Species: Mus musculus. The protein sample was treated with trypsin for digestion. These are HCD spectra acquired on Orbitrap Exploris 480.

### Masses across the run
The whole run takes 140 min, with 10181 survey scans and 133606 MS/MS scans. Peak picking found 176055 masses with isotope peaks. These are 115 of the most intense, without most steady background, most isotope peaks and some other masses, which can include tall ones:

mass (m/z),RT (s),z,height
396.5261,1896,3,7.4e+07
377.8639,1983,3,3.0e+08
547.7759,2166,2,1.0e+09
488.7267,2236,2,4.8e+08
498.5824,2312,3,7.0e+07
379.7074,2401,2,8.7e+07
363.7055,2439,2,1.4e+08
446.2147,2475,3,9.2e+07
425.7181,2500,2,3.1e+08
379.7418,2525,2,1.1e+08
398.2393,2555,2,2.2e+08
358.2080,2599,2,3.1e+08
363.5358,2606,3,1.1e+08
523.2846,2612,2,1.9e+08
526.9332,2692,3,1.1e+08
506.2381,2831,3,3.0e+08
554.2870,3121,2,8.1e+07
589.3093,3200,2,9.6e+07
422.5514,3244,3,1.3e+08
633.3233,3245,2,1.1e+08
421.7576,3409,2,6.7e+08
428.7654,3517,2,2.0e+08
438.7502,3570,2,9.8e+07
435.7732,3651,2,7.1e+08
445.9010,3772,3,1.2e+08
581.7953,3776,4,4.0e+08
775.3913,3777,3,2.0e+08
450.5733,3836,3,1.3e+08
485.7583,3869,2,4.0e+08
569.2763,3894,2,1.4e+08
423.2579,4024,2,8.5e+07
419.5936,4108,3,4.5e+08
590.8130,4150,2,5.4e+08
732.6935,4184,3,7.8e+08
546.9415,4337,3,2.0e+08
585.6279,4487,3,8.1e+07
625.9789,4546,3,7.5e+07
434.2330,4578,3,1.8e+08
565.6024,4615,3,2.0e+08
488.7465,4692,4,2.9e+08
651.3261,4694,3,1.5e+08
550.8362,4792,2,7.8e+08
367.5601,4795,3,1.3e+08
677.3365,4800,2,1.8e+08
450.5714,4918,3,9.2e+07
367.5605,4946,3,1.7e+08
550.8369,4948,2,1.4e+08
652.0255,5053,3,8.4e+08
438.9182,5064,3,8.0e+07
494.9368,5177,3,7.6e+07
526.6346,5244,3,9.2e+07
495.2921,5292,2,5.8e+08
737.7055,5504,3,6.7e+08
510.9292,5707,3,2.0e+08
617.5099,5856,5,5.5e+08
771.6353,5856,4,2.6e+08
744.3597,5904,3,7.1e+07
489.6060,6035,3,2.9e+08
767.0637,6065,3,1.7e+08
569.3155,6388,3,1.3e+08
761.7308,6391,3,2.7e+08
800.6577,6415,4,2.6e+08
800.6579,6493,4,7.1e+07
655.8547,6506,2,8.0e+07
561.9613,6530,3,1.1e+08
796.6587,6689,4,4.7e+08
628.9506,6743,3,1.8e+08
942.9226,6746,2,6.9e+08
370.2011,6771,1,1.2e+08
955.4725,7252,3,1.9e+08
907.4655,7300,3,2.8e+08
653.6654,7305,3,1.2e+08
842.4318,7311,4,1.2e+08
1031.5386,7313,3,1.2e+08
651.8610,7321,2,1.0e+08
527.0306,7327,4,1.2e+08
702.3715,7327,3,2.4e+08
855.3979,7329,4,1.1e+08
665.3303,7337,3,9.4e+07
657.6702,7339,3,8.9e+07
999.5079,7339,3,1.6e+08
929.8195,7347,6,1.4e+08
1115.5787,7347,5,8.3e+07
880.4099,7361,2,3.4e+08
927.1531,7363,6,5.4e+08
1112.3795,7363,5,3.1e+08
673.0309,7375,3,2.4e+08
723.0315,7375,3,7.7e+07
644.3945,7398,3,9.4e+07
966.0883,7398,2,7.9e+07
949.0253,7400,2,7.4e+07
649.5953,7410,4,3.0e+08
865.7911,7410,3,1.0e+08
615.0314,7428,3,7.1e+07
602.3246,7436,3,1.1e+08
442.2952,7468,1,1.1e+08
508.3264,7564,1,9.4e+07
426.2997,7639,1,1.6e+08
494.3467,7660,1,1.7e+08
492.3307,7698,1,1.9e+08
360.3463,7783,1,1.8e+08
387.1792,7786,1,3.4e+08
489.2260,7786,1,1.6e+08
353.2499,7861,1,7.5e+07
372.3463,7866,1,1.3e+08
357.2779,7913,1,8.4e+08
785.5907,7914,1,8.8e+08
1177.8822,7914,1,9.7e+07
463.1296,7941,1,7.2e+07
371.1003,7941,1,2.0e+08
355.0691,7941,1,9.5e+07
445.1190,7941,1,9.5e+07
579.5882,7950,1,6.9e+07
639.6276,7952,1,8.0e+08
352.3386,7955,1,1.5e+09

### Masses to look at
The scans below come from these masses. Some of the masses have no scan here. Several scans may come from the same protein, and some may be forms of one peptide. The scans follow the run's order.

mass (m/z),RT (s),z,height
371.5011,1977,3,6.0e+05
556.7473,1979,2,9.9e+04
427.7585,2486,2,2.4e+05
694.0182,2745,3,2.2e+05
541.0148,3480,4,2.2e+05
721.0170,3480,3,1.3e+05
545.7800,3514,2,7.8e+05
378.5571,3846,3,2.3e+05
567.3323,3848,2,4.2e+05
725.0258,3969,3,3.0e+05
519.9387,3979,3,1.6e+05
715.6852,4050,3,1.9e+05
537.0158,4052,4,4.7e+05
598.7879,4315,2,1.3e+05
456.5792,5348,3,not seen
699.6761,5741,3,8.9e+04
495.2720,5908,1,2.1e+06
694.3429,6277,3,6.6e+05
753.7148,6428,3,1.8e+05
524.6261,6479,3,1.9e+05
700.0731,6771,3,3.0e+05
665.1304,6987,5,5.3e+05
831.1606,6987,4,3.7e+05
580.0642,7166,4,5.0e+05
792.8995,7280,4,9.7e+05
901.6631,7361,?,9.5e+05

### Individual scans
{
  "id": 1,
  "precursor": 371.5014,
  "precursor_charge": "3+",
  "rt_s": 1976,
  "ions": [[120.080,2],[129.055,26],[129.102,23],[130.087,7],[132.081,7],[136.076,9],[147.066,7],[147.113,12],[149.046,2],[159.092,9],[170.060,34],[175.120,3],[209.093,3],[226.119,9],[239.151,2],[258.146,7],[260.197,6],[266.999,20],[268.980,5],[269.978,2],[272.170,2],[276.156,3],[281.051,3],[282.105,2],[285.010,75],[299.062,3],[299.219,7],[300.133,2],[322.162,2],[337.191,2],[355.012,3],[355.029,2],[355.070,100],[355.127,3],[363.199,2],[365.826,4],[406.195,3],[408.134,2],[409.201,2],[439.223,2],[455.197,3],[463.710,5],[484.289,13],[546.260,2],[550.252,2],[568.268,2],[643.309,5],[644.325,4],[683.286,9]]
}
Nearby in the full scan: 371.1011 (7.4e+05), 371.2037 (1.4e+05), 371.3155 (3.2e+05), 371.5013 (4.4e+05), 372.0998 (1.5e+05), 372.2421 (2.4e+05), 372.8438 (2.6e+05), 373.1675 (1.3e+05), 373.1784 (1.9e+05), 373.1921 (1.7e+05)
Explained peaks:
m/z 147.113: y1 +K
m/z 276.156: y2 +E
m/z 439.223: y3 +Y
m/z 568.268: y4 +E
m/z 683.286: y5 +D
m/z 406.195: y6(2+) +K
m/z 463.710: y7(2+) +D
m/z 129.102: y1-H2O
m/z 130.087: y1-NH3
m/z 258.146: y2-H2O
m/z 550.252: y4-H2O
m/z 455.197: y7-NH3(2+)
m/z 365.826: precursor-NH3(3+)
m/z 136.076: immonium Y
m/z 159.092: immonium W
Putative IDs:
1) WDKDEYEK (confidence 99%)

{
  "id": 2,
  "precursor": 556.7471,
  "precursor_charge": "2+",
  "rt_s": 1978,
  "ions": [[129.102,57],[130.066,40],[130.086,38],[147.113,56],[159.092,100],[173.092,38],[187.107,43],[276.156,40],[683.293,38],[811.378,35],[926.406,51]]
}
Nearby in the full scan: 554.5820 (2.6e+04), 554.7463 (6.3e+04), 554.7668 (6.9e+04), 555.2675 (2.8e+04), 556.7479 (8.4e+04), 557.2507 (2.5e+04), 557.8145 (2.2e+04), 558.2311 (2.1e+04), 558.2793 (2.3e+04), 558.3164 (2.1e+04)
Same neutral mass as scan 1, in a different charge state and at about the same time. The peaks in common include scan 1's y1, y2 and y5.
Explained peaks:
m/z 147.113: y1 +K
m/z 276.156: y2 +E
m/z 683.293: y5 +DEY
m/z 811.378: y6 +K
m/z 926.406: y7 +D
m/z 129.102: y1-H2O
m/z 130.086: y1-NH3
m/z 159.092: immonium W
Putative IDs:
1) WDKDEYEK (confidence 99%)

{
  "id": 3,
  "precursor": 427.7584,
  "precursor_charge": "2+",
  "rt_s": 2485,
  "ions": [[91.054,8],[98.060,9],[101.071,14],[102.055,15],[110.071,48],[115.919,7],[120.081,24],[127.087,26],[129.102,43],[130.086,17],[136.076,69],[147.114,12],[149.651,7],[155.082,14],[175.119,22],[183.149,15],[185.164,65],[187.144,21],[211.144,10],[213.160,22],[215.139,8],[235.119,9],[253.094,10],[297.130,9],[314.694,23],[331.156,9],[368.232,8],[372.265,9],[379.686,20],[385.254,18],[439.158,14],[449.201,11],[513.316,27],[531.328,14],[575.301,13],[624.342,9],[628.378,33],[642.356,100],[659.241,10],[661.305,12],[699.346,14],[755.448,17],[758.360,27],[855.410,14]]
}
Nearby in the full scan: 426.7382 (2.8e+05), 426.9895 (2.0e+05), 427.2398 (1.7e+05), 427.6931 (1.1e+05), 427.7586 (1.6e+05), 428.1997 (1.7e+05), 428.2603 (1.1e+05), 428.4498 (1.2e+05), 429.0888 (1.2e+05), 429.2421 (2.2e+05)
Explained peaks:
m/z 175.119: y1 +R
m/z 385.254: y3 +PI
m/z 513.316: y4 +Q
m/z 642.356: y5 +E
m/z 755.448: y6 +I
m/z 213.160: b2 +VI
m/z 368.232: y3-NH3
m/z 624.342: y5-H2O
m/z 185.164: a2
m/z 101.071: immonium Q
m/z 102.055: immonium E
Putative IDs:
1) VIEQPIR (confidence 85%)
2) none of these (confidence 15%)

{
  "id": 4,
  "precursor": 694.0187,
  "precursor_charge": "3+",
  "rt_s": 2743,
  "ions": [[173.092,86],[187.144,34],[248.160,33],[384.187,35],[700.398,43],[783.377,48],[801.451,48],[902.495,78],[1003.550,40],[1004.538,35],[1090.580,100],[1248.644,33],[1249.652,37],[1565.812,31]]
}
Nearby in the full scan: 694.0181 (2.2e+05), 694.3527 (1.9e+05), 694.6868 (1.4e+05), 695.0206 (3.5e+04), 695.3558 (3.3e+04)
Explained peaks:
m/z 248.160: y2 +TK
m/z 700.398: y6
m/z 801.451: y7 +T
m/z 902.495: y8 +T
m/z 1003.550: y9 +T
m/z 1090.580: y10 +S
m/z 1248.644: y12 +SA
m/z 783.377: y15(2+) +TSE
m/z 173.092: b2 +TA
m/z 384.187: b4-H2O
m/z 1249.652: y12 iso1
Putative IDs:
1) TAQTITSESASTTTTTHITK (confidence 90%)

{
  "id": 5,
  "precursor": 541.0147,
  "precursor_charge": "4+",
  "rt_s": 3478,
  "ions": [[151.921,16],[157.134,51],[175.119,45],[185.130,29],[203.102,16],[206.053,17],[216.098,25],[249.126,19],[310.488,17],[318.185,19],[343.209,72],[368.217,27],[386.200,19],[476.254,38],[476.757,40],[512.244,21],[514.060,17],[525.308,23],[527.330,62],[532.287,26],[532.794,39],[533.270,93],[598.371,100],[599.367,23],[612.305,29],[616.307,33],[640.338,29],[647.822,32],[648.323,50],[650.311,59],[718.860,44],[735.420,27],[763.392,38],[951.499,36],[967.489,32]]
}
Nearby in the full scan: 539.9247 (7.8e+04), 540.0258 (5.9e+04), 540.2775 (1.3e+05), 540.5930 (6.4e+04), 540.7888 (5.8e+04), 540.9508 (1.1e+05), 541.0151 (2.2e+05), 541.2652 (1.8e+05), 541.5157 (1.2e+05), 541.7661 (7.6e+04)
Explained peaks:
m/z 175.119: y1 +R
m/z 343.209: y3 +PA
m/z 527.330: y5 +AI
m/z 598.371: y6 +A
m/z 735.420: y7 +H
m/z 368.217: y7(2+)
m/z 951.499: y9 +SE
m/z 476.254: y9(2+)
m/z 532.794: y10(2+) +L
m/z 640.338: y12(2+) +TN
m/z 386.200: b3 +KQE
m/z 533.270: b4 +F
m/z 616.307: b5-CH4SO
m/z 157.134: internal AI-CO
m/z 185.130: internal AI
m/z 216.098: internal TN
m/z 476.757: y9(2+) iso1
Putative IDs:
1) KQEFM[Oxidation]SDTNLSEHAAIPAR (confidence 99%)

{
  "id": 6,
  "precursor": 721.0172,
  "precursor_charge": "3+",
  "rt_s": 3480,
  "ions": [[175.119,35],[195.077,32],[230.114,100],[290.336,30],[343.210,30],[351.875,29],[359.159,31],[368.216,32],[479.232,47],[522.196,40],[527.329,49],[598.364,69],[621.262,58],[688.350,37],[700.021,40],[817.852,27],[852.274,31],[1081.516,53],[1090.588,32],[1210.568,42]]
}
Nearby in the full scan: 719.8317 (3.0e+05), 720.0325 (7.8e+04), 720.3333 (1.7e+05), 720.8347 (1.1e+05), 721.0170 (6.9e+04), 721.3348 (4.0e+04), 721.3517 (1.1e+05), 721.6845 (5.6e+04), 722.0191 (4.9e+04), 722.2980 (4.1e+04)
Same neutral mass as scan 5, in a different charge state and at about the same time. Recurring here: that scan's y1, y3, y5, y6 and y7(2+).
Explained peaks:
m/z 175.119: y1 +R
m/z 343.210: y3 +PA
m/z 527.329: y5 +AI
m/z 598.364: y6 +A
m/z 368.216: y7(2+) +H
m/z 817.852: b14(2+)
Putative IDs:
1) KQEFM[Oxidation]SDTNLSEHAAIPAR (confidence 90%)

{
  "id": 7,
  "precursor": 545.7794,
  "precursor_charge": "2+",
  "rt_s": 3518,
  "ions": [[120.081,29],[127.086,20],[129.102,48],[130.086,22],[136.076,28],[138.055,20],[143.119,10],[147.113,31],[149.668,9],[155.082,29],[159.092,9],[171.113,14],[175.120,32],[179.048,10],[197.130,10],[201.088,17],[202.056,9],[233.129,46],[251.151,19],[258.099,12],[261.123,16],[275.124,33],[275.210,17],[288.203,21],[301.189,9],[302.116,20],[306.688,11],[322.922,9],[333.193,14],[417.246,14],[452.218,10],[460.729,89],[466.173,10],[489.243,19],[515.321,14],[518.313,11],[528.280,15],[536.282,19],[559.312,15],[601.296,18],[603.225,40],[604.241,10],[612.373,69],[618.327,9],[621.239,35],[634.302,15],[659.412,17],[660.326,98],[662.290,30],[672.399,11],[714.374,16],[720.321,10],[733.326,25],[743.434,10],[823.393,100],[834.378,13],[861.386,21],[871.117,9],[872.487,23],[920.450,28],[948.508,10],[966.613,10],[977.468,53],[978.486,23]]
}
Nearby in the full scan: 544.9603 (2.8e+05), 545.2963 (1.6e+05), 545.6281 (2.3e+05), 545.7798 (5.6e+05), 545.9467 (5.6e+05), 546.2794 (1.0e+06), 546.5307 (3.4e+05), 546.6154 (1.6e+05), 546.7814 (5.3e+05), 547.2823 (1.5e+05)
Explained peaks:
m/z 175.120: y1 +R
m/z 288.203: y2 +L
m/z 417.246: y3 +E
m/z 660.326: y5 +NE
m/z 823.393: y6 +Y
m/z 920.450: y7 +P
m/z 460.729: y7(2+)
m/z 977.468: y8 +G
m/z 489.243: y8(2+)
m/z 171.113: b2 +LG
m/z 528.280: y4-H2O
m/z 452.218: y7-NH3(2+)
m/z 143.119: a2
m/z 136.076: immonium Y
Putative IDs:
1) LGPYNEELR (confidence 99%)

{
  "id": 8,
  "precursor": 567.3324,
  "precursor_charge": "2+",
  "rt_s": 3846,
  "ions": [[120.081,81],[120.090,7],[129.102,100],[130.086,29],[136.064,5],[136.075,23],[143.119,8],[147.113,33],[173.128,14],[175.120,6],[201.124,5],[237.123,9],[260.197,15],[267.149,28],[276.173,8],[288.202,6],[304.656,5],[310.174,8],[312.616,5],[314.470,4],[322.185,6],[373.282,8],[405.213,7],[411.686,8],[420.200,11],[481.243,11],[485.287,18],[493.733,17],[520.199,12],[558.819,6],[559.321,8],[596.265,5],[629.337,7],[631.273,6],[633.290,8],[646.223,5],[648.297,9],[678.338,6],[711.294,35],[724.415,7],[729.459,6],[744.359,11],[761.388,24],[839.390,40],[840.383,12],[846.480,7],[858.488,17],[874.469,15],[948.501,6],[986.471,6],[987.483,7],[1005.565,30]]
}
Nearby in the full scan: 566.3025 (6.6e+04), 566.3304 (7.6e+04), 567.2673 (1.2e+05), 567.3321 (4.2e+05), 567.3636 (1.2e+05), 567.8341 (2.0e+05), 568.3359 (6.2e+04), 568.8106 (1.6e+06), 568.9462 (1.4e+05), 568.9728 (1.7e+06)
Explained peaks:
m/z 147.113: y1 +K
m/z 260.197: y2 +L
m/z 373.282: y3 +I
m/z 729.459: y6 +NEI
m/z 858.488: y7 +E
m/z 1005.565: y8 +F
m/z 276.173: b2 +KF
m/z 405.213: b3 +E
m/z 648.297: b5 +NE
m/z 761.388: b6 +I
m/z 874.469: b7 +I
m/z 129.102: y1-H2O
m/z 130.086: y1-NH3
m/z 631.273: b5-NH3
m/z 744.359: b6-NH3
m/z 846.480: a7
m/z 558.819: precursor-NH3(2+)
m/z 120.081: immonium F
Putative IDs:
1) KFENEIILK (confidence 99%)

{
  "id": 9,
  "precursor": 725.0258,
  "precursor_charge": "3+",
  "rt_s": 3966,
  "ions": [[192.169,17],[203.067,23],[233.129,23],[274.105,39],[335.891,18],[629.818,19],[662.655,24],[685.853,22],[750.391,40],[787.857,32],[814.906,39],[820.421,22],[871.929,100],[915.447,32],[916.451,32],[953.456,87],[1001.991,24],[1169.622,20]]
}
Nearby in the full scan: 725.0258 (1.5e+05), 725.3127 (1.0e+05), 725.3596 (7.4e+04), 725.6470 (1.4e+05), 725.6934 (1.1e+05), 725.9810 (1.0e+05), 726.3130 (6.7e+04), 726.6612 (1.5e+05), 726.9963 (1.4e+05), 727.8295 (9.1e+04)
Explained peaks:
m/z 685.853: y12(2+)
m/z 750.391: y13(2+) +E
m/z 814.906: y14(2+) +E
m/z 871.929: y15(2+) +N
m/z 953.456: y16(2+) +Y
m/z 1001.991: y17(2+) +P
m/z 916.451: b8
Putative IDs:
1) LGPYNEELRAQQEAEAAQR (confidence 90%)

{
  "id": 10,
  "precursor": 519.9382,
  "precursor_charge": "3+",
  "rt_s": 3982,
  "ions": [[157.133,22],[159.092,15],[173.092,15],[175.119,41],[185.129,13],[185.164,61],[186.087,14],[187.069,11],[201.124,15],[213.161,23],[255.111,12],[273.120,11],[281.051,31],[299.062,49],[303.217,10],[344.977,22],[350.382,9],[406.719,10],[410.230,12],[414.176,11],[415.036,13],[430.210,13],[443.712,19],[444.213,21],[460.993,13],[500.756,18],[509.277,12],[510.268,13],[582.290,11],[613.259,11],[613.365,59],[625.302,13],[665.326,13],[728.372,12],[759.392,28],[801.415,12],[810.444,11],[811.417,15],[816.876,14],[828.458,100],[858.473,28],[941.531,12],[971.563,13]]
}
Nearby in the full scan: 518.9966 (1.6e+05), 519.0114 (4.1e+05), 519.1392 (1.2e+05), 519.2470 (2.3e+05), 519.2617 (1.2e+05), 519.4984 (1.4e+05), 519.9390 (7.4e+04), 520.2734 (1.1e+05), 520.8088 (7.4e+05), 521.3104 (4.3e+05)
Explained peaks:
m/z 175.119: y1 +R
m/z 303.217: y2 +K
m/z 759.392: y6
m/z 858.473: y7 +V
m/z 971.563: y8 +L
m/z 186.087: b2 +AN
m/z 273.120: b3 +S
m/z 255.111: b3-H2O
m/z 159.092: immonium W
Putative IDs:
1) ANSWQLVETPEKR (confidence 99%)

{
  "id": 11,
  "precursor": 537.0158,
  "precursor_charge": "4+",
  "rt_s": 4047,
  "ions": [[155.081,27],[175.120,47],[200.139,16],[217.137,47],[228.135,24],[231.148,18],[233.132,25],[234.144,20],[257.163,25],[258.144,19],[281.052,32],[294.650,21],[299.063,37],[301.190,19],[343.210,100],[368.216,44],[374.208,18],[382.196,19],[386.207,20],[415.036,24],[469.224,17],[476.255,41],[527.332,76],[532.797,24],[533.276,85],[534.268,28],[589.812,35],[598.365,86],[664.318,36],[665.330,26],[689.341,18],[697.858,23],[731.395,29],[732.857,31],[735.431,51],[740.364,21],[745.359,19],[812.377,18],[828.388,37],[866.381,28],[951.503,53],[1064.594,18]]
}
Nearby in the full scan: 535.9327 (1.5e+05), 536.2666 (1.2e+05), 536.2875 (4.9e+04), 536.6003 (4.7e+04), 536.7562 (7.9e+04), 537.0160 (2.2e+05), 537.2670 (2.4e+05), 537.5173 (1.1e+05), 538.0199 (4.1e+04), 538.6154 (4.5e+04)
Against scan 5, this peptide measures about 16.00 Da lighter. Recurring here: that scan's y3, y5, y6, y7, y7(2+), y9, y9(2+) and y10(2+).
Explained peaks:
m/z 175.120: y1 +R
m/z 343.210: y3 +PA
m/z 527.332: y5 +AI
m/z 598.365: y6 +A
m/z 735.431: y7 +H
m/z 368.216: y7(2+)
m/z 951.503: y9 +SE
m/z 476.255: y9(2+)
m/z 1064.594: y10 +L
m/z 532.797: y10(2+)
m/z 589.812: y11(2+) +N
m/z 697.858: y13(2+) +DT
m/z 257.163: b2 +KQ
m/z 386.207: b3 +E
m/z 533.276: b4 +F
m/z 664.318: b5 +M
m/z 866.381: b7 +SD
m/z 689.341: y13-NH3(2+)
m/z 732.857: y14-NH3(2+)
m/z 200.139: internal NL-CO
m/z 228.135: internal NL
Putative IDs:
1) KQEFMSDTNLSEHAAIPAR (confidence 99%)

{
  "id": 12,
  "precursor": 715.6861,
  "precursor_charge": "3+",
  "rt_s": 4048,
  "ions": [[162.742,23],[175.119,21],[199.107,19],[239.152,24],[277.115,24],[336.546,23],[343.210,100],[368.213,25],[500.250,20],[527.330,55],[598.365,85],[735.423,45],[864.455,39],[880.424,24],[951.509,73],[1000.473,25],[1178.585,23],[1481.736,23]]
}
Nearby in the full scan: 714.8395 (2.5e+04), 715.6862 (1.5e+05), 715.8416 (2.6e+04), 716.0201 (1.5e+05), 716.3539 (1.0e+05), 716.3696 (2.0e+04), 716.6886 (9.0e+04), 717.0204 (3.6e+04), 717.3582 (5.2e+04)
Same neutral mass as scan 11, in a different charge state and at about the same time. The peaks in common include scan 11's y1, y3, y5, y6, y7, y7(2+) and y9.
Explained peaks:
m/z 175.119: y1 +R
m/z 343.210: y3 +PA
m/z 527.330: y5 +AI
m/z 598.365: y6 +A
m/z 735.423: y7 +H
m/z 368.213: y7(2+)
m/z 864.455: y8 +E
m/z 951.509: y9 +S
m/z 1481.736: y14
m/z 880.424: y16(2+) +FM
m/z 1000.473: y18-NH3(2+)
m/z 239.152: b2-H2O
Putative IDs:
1) KQEFMSDTNLSEHAAIPAR (confidence 99%)

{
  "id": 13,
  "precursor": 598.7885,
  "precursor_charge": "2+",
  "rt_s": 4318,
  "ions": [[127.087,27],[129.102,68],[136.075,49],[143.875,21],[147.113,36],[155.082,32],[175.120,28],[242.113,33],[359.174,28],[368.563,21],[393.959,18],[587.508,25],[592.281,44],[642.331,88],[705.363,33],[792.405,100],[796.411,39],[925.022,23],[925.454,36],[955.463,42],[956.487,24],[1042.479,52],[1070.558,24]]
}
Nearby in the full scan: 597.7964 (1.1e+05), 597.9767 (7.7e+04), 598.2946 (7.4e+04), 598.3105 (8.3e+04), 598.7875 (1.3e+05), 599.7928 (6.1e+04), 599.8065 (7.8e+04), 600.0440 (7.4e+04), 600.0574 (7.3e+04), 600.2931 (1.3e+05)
Explained peaks:
m/z 175.120: y1 +R
m/z 592.281: y5
m/z 705.363: y6 +L
m/z 792.405: y7 +S
m/z 955.463: y8 +Y
m/z 1042.479: y9 +S
m/z 155.082: b2 +GP
m/z 242.113: b3 +S
m/z 127.087: a2
m/z 136.075: immonium Y
Putative IDs:
1) GPSYSLSGSWR (confidence 99%)

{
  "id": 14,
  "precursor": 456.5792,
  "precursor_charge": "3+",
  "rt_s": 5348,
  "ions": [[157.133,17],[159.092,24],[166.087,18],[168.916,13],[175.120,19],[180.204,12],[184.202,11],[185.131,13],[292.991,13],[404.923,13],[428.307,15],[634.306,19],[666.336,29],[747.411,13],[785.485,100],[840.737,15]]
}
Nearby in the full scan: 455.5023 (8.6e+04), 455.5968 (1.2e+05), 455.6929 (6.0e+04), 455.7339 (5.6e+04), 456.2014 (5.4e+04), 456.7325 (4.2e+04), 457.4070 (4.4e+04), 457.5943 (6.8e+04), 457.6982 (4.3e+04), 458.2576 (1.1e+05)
Explained peaks:
m/z 175.120: y1 +R
m/z 666.336: y5
m/z 185.131: b2 +LA
m/z 157.133: a2
m/z 159.092: immonium W
Putative IDs:
1) LAALWFPEHQR (confidence 90%)

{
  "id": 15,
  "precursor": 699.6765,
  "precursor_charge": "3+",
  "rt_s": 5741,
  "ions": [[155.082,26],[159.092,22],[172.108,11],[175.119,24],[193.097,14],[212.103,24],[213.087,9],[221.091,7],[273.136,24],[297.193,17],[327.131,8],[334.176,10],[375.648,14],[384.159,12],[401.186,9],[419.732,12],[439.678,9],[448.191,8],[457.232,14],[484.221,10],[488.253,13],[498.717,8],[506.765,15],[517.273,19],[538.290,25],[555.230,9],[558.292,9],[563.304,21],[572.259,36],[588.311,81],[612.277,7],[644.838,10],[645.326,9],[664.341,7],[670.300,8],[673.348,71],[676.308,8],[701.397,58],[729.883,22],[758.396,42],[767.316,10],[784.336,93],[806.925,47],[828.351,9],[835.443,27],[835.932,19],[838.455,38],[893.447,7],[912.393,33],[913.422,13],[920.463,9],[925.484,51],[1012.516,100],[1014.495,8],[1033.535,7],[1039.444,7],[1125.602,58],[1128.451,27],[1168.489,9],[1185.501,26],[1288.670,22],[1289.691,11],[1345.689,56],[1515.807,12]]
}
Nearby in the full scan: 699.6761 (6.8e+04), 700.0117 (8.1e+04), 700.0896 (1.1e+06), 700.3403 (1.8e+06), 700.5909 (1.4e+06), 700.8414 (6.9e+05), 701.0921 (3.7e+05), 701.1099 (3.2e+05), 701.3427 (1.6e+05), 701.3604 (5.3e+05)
Explained peaks:
m/z 558.292: y5
m/z 920.463: y8 +SQF
m/z 1033.535: y9 +L
m/z 517.273: y9(2+)
m/z 401.186: b3 +RED
m/z 676.308: b5 +FQ
m/z 384.159: b3-NH3
Putative IDs:
1) REDFQM[Oxidation]QLLSQFPNAEK (confidence 85%)
2) none of these (confidence 15%)
Probable co-eluting peptide: NWRDPDQTDGPGLGYLSSHIANVER (4+, m/z 700.09): y1 175.119, b3 457.232, b4 572.259, y5 588.311, y6 701.397, y7 838.455, y10 1125.602, b10 1185.501, y11 1288.670, y12 1345.689, y14 1515.807

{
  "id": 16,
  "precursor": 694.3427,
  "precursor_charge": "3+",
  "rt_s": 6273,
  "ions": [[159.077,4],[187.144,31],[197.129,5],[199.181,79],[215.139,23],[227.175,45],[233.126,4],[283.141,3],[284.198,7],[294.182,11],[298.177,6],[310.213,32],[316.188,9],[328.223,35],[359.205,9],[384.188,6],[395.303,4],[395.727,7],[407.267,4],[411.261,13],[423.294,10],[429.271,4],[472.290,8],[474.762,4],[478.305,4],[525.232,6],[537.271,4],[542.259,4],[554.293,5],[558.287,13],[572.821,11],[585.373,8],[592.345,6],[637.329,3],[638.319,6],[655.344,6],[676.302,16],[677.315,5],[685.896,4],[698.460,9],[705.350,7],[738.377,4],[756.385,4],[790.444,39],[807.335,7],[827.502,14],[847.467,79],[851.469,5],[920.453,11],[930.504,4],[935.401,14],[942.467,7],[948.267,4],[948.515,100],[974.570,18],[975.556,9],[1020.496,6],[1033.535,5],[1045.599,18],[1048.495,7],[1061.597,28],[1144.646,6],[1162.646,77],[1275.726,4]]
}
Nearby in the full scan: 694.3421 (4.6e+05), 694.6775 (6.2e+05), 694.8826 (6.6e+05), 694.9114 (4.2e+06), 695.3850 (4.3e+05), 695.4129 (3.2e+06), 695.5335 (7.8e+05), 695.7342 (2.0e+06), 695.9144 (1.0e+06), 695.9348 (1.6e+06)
Compared with scan 15, this peptide measures about 16.00 Da lighter. The peaks in common include that scan's b5, y5, y8 and y9.
Explained peaks:
m/z 558.287: y5
m/z 705.350: y6 +F
m/z 920.453: y8 +SQ
m/z 1033.535: y9 +L
m/z 676.302: b5
m/z 807.335: b6 +M
m/z 935.401: b7 +Q
m/z 1048.495: b8 +L
m/z 1020.496: a8
Putative IDs:
1) REDFQMQLLSQFPNAEK (confidence 90%)

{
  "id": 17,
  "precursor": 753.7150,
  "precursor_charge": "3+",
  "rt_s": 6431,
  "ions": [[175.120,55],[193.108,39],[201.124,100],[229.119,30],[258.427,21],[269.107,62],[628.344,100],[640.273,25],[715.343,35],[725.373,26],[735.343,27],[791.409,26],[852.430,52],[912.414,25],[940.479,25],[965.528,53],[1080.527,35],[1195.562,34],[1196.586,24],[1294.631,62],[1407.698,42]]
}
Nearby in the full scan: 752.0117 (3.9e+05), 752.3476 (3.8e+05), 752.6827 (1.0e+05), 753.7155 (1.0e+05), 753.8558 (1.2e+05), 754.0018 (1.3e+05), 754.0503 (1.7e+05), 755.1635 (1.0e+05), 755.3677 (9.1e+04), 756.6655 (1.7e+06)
Explained peaks:
m/z 1080.527: y9
m/z 1195.562: y10 +D
m/z 1407.698: y12 +LV
m/z 269.107: b2 +HM
m/z 640.273: b5 +IEE
m/z 852.430: b7 +IV
m/z 965.528: b8 +L
m/z 1294.631: b11 +VDD
m/z 735.343: b6-H2O
Putative IDs:
1) HMIEEIVLVDDASERDFLK (confidence 90%)

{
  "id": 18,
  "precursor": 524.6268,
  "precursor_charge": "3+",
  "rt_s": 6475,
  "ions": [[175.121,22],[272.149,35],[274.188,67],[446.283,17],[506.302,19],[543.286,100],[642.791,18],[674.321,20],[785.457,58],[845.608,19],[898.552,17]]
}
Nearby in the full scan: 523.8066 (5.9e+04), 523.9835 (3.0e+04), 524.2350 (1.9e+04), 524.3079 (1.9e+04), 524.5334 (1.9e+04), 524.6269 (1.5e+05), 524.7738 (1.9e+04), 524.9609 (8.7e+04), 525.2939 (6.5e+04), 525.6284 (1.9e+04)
Explained peaks:
m/z 175.121: y1 +R
m/z 274.188: y2 +V
m/z 543.286: y5 +PGD
m/z 272.149: y5(2+)
m/z 674.321: y6 +M
m/z 446.283: b4
m/z 785.457: b7 +PEI
m/z 898.552: b8 +I
Putative IDs:
1) KLGFPEIIMPGDVR (confidence 90%)

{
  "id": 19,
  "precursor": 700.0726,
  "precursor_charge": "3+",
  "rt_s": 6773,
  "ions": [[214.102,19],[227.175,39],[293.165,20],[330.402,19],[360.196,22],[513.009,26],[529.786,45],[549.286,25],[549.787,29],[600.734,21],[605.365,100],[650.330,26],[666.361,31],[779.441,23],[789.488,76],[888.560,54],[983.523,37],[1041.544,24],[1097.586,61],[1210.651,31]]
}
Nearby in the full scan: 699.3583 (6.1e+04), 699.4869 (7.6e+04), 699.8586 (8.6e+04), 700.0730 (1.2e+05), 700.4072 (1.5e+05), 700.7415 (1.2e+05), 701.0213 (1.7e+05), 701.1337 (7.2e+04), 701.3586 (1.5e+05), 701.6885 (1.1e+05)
Explained peaks:
m/z 605.365: y5
m/z 789.488: y7 +AI
m/z 888.560: y8 +V
m/z 227.175: b2 +LL
m/z 983.523: b9
m/z 1097.586: b10 +N
m/z 549.286: b10(2+)
m/z 1210.651: b11 +L
m/z 549.787: b10(2+) iso1
Putative IDs:
1) LLAYHVSAQNLVAIPVYVK (confidence 90%)

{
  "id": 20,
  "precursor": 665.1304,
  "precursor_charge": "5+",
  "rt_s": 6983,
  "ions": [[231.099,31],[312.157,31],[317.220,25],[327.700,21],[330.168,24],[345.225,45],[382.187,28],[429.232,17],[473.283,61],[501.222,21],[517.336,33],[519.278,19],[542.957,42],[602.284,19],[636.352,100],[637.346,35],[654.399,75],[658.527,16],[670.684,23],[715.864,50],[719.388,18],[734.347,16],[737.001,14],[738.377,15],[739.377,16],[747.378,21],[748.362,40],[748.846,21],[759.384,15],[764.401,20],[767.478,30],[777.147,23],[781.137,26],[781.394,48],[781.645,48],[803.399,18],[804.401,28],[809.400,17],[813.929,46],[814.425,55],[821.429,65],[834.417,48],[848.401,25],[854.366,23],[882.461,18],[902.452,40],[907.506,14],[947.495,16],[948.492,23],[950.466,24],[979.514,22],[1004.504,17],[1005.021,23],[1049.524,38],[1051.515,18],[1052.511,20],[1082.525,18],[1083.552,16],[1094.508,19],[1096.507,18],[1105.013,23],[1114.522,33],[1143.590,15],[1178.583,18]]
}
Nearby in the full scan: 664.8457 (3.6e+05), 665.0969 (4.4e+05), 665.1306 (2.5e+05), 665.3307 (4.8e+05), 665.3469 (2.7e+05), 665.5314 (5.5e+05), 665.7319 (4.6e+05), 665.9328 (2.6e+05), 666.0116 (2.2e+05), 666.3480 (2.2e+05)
Explained peaks:
m/z 317.220: y3 +LGK
m/z 517.336: y5 +SL
m/z 654.399: y6 +H
m/z 327.700: y6(2+)
m/z 767.478: y7 +L
m/z 715.864: y13(2+)
m/z 813.929: y15(2+) +PV
m/z 542.957: y15(3+)
m/z 882.461: y16(2+) +H
m/z 1004.504: y18(2+) +PF
m/z 848.401: b14(2+)
m/z 947.495: y17-NH3(2+)
m/z 382.187: internal PFH
m/z 814.425: y15(2+) iso1
Putative IDs:
1) AESDEEKQHFIPFHPVSAENDFLHSLLGK (confidence 90%)

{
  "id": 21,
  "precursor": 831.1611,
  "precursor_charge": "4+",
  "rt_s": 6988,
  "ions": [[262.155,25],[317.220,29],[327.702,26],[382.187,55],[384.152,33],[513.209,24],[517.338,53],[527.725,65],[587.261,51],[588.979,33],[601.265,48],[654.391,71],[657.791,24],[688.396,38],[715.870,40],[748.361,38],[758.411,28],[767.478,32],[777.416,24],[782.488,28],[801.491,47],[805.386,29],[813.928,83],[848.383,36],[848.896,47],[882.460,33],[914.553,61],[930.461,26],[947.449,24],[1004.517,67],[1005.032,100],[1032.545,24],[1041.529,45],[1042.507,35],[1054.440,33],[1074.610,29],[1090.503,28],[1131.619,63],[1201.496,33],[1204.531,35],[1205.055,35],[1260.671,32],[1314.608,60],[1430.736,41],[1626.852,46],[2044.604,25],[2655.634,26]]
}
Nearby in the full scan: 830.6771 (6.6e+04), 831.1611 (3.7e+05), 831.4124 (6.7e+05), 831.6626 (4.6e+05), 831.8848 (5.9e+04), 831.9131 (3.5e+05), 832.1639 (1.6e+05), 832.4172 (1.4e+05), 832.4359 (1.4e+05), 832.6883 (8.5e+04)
Same neutral mass as scan 20, in a different charge state and at about the same time. The peaks in common include that scan's y5, y6, y6(2+), y7, y13(2+), y15(2+), y16(2+) and y18(2+).
Explained peaks:
m/z 317.220: y3 +LGK
m/z 517.338: y5 +SL
m/z 654.391: y6 +H
m/z 327.702: y6(2+)
m/z 767.478: y7 +L
m/z 914.553: y8 +F
m/z 1430.736: y13
m/z 715.870: y13(2+)
m/z 1626.852: y15 +PV
m/z 813.928: y15(2+)
m/z 882.460: y16(2+) +H
m/z 1004.517: y18(2+) +PF
m/z 1054.440: b9
m/z 527.725: b9(2+)
m/z 1201.496: b10 +F
m/z 601.265: b10(2+)
m/z 1314.608: b11 +I
m/z 657.791: b11(2+)
m/z 848.383: b14(2+) +PFH
m/z 1204.531: b21(2+)
m/z 382.187: internal PFH
Putative IDs:
1) AESDEEKQHFIPFHPVSAENDFLHSLLGK (confidence 90%)

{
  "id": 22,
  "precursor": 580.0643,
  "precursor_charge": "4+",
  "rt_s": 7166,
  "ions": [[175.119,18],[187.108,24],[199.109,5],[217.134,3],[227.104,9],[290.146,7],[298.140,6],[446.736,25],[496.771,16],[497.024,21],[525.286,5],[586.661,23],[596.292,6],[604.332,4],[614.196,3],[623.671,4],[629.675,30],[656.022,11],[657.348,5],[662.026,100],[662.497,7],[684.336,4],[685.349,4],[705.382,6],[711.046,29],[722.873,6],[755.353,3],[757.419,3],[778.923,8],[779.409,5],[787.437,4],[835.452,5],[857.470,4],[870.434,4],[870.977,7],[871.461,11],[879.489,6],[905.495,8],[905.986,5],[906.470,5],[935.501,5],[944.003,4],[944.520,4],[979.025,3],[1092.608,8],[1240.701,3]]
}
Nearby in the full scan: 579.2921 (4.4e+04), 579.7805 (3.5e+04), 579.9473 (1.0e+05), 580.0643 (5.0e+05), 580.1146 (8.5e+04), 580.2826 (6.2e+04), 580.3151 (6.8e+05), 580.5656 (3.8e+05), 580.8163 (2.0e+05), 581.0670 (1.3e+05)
Explained peaks:
m/z 175.119: y1 +R
m/z 290.146: y2 +D
m/z 446.736: y7(2+)
m/z 596.292: y10(2+) +PSD
m/z 525.286: y13(3+) +IIR
m/z 879.489: y15(2+) +AI
m/z 586.661: y15(3+)
m/z 944.003: y16(2+) +E
m/z 629.675: y16(3+)
m/z 662.026: y17(3+) +P
m/z 496.771: y17(4+)
m/z 711.046: y18(3+) +F
m/z 187.108: b2 +SV
m/z 857.470: b8
m/z 835.452: y14-NH3(2+)
m/z 870.977: y15-NH3(2+)
m/z 935.501: y16-NH3(2+)
m/z 199.109: internal PE-CO
m/z 227.104: internal PE
m/z 298.140: internal PEA
m/z 497.024: y17(4+) iso1
Putative IDs:
1) SVFPEAIIIRPSDIFGREDR (confidence 99%)

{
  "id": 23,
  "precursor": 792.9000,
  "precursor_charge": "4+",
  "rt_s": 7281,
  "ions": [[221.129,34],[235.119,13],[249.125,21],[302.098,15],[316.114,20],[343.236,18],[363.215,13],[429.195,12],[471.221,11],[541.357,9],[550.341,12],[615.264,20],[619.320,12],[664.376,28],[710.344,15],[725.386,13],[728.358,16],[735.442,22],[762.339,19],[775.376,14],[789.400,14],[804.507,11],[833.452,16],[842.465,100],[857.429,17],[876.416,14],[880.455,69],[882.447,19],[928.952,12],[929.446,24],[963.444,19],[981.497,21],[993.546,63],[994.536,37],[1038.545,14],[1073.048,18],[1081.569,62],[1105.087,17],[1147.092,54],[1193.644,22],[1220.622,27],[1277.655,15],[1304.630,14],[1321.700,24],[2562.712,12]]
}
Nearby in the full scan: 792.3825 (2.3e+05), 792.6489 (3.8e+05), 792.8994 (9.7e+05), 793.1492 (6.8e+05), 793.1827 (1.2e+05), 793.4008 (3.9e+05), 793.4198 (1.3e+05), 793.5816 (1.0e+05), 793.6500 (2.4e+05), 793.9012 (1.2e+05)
Explained peaks:
m/z 550.341: y4
m/z 664.376: y5 +N
m/z 880.455: y7 +SE
m/z 993.546: y8 +I
m/z 1193.644: y10 +TV
m/z 1321.700: y11 +Q
m/z 842.465: y14(2+) +PHK
m/z 981.497: y16(2+) +YD
m/z 1081.569: y18(2+) +SL
m/z 1147.092: y19(2+) +M
m/z 1220.622: y20(2+) +F
m/z 615.264: b6
m/z 728.358: b7 +L
m/z 833.452: y14-H2O(2+)
m/z 1073.048: y18-NH3(2+)
m/z 710.344: b7-H2O
m/z 235.119: internal PH
m/z 302.098: internal GED
m/z 316.114: internal EDA
m/z 363.215: internal PHK
Putative IDs:
1) IGEDAELFMSLYDPHKQTVISENYLVR isolated at M+1 (confidence 90%)

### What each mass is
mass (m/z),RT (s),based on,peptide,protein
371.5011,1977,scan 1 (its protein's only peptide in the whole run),WDKDEYEK,Zmat2 (rests on one peptide)
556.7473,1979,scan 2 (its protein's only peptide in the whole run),WDKDEYEK,Zmat2 (rests on one peptide)
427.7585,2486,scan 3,VIEQPIR,Sympk
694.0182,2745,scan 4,TAQTITSESASTTTTTHITK,Epb41l2
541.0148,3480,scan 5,KQEFM[Oxidation]SDTNLSEHAAIPAR,Dock2
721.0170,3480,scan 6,KQEFM[Oxidation]SDTNLSEHAAIPAR,Dock2
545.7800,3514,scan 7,LGPYNEELR,Tbcb
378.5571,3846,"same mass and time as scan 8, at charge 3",KFENEIILK,Dock2
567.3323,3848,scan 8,KFENEIILK,Dock2
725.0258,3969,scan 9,LGPYNEELRAQQEAEAAQR,Tbcb
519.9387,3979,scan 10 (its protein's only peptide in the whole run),ANSWQLVETPEKR,Dlgap4 (rests on one peptide)
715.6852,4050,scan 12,KQEFMSDTNLSEHAAIPAR,Dock2
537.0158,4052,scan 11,KQEFMSDTNLSEHAAIPAR,Dock2
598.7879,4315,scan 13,GPSYSLSGSWR,Manba
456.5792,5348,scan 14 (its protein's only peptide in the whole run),LAALWFPEHQR,Slc49a3 (rests on one peptide)
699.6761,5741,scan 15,REDFQM[Oxidation]QLLSQFPNAEK,Dock2
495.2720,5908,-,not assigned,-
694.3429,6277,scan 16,REDFQMQLLSQFPNAEK,Dock2
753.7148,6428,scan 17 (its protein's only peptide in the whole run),HMIEEIVLVDDASERDFLK,Galnt1 (rests on one peptide)
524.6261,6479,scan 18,KLGFPEIIMPGDVR,Dock2
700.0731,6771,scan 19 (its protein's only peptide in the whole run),LLAYHVSAQNLVAIPVYVK,Ap3m2 (rests on one peptide)
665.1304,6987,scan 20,AESDEEKQHFIPFHPVSAENDFLHSLLGK,Dock2
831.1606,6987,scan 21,AESDEEKQHFIPFHPVSAENDFLHSLLGK,Dock2
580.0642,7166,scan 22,SVFPEAIIIRPSDIFGREDR,Ndufa9
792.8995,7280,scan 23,IGEDAELFMSLYDPHKQTVISENYLVR isolated at M+1,Dock2
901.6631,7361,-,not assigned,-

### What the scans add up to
- Scans 5, 6, 8, 11, 12, 15, 16, 18, 20, 21 and 23: 6 peptides of Dedicator of cytokinesis protein 2 (Dock2, Q8C3J5). These scans cover residues 234-260, 338-366, 410-423, 1126-1134, 1370-1386 and 1724-1742 of its 1828 residues.
- Scans 7 and 9: 2 peptides of Tubulin-folding cofactor B (Tbcb, Q9D1E6). These scans cover residues 130-148 of its 244 residues.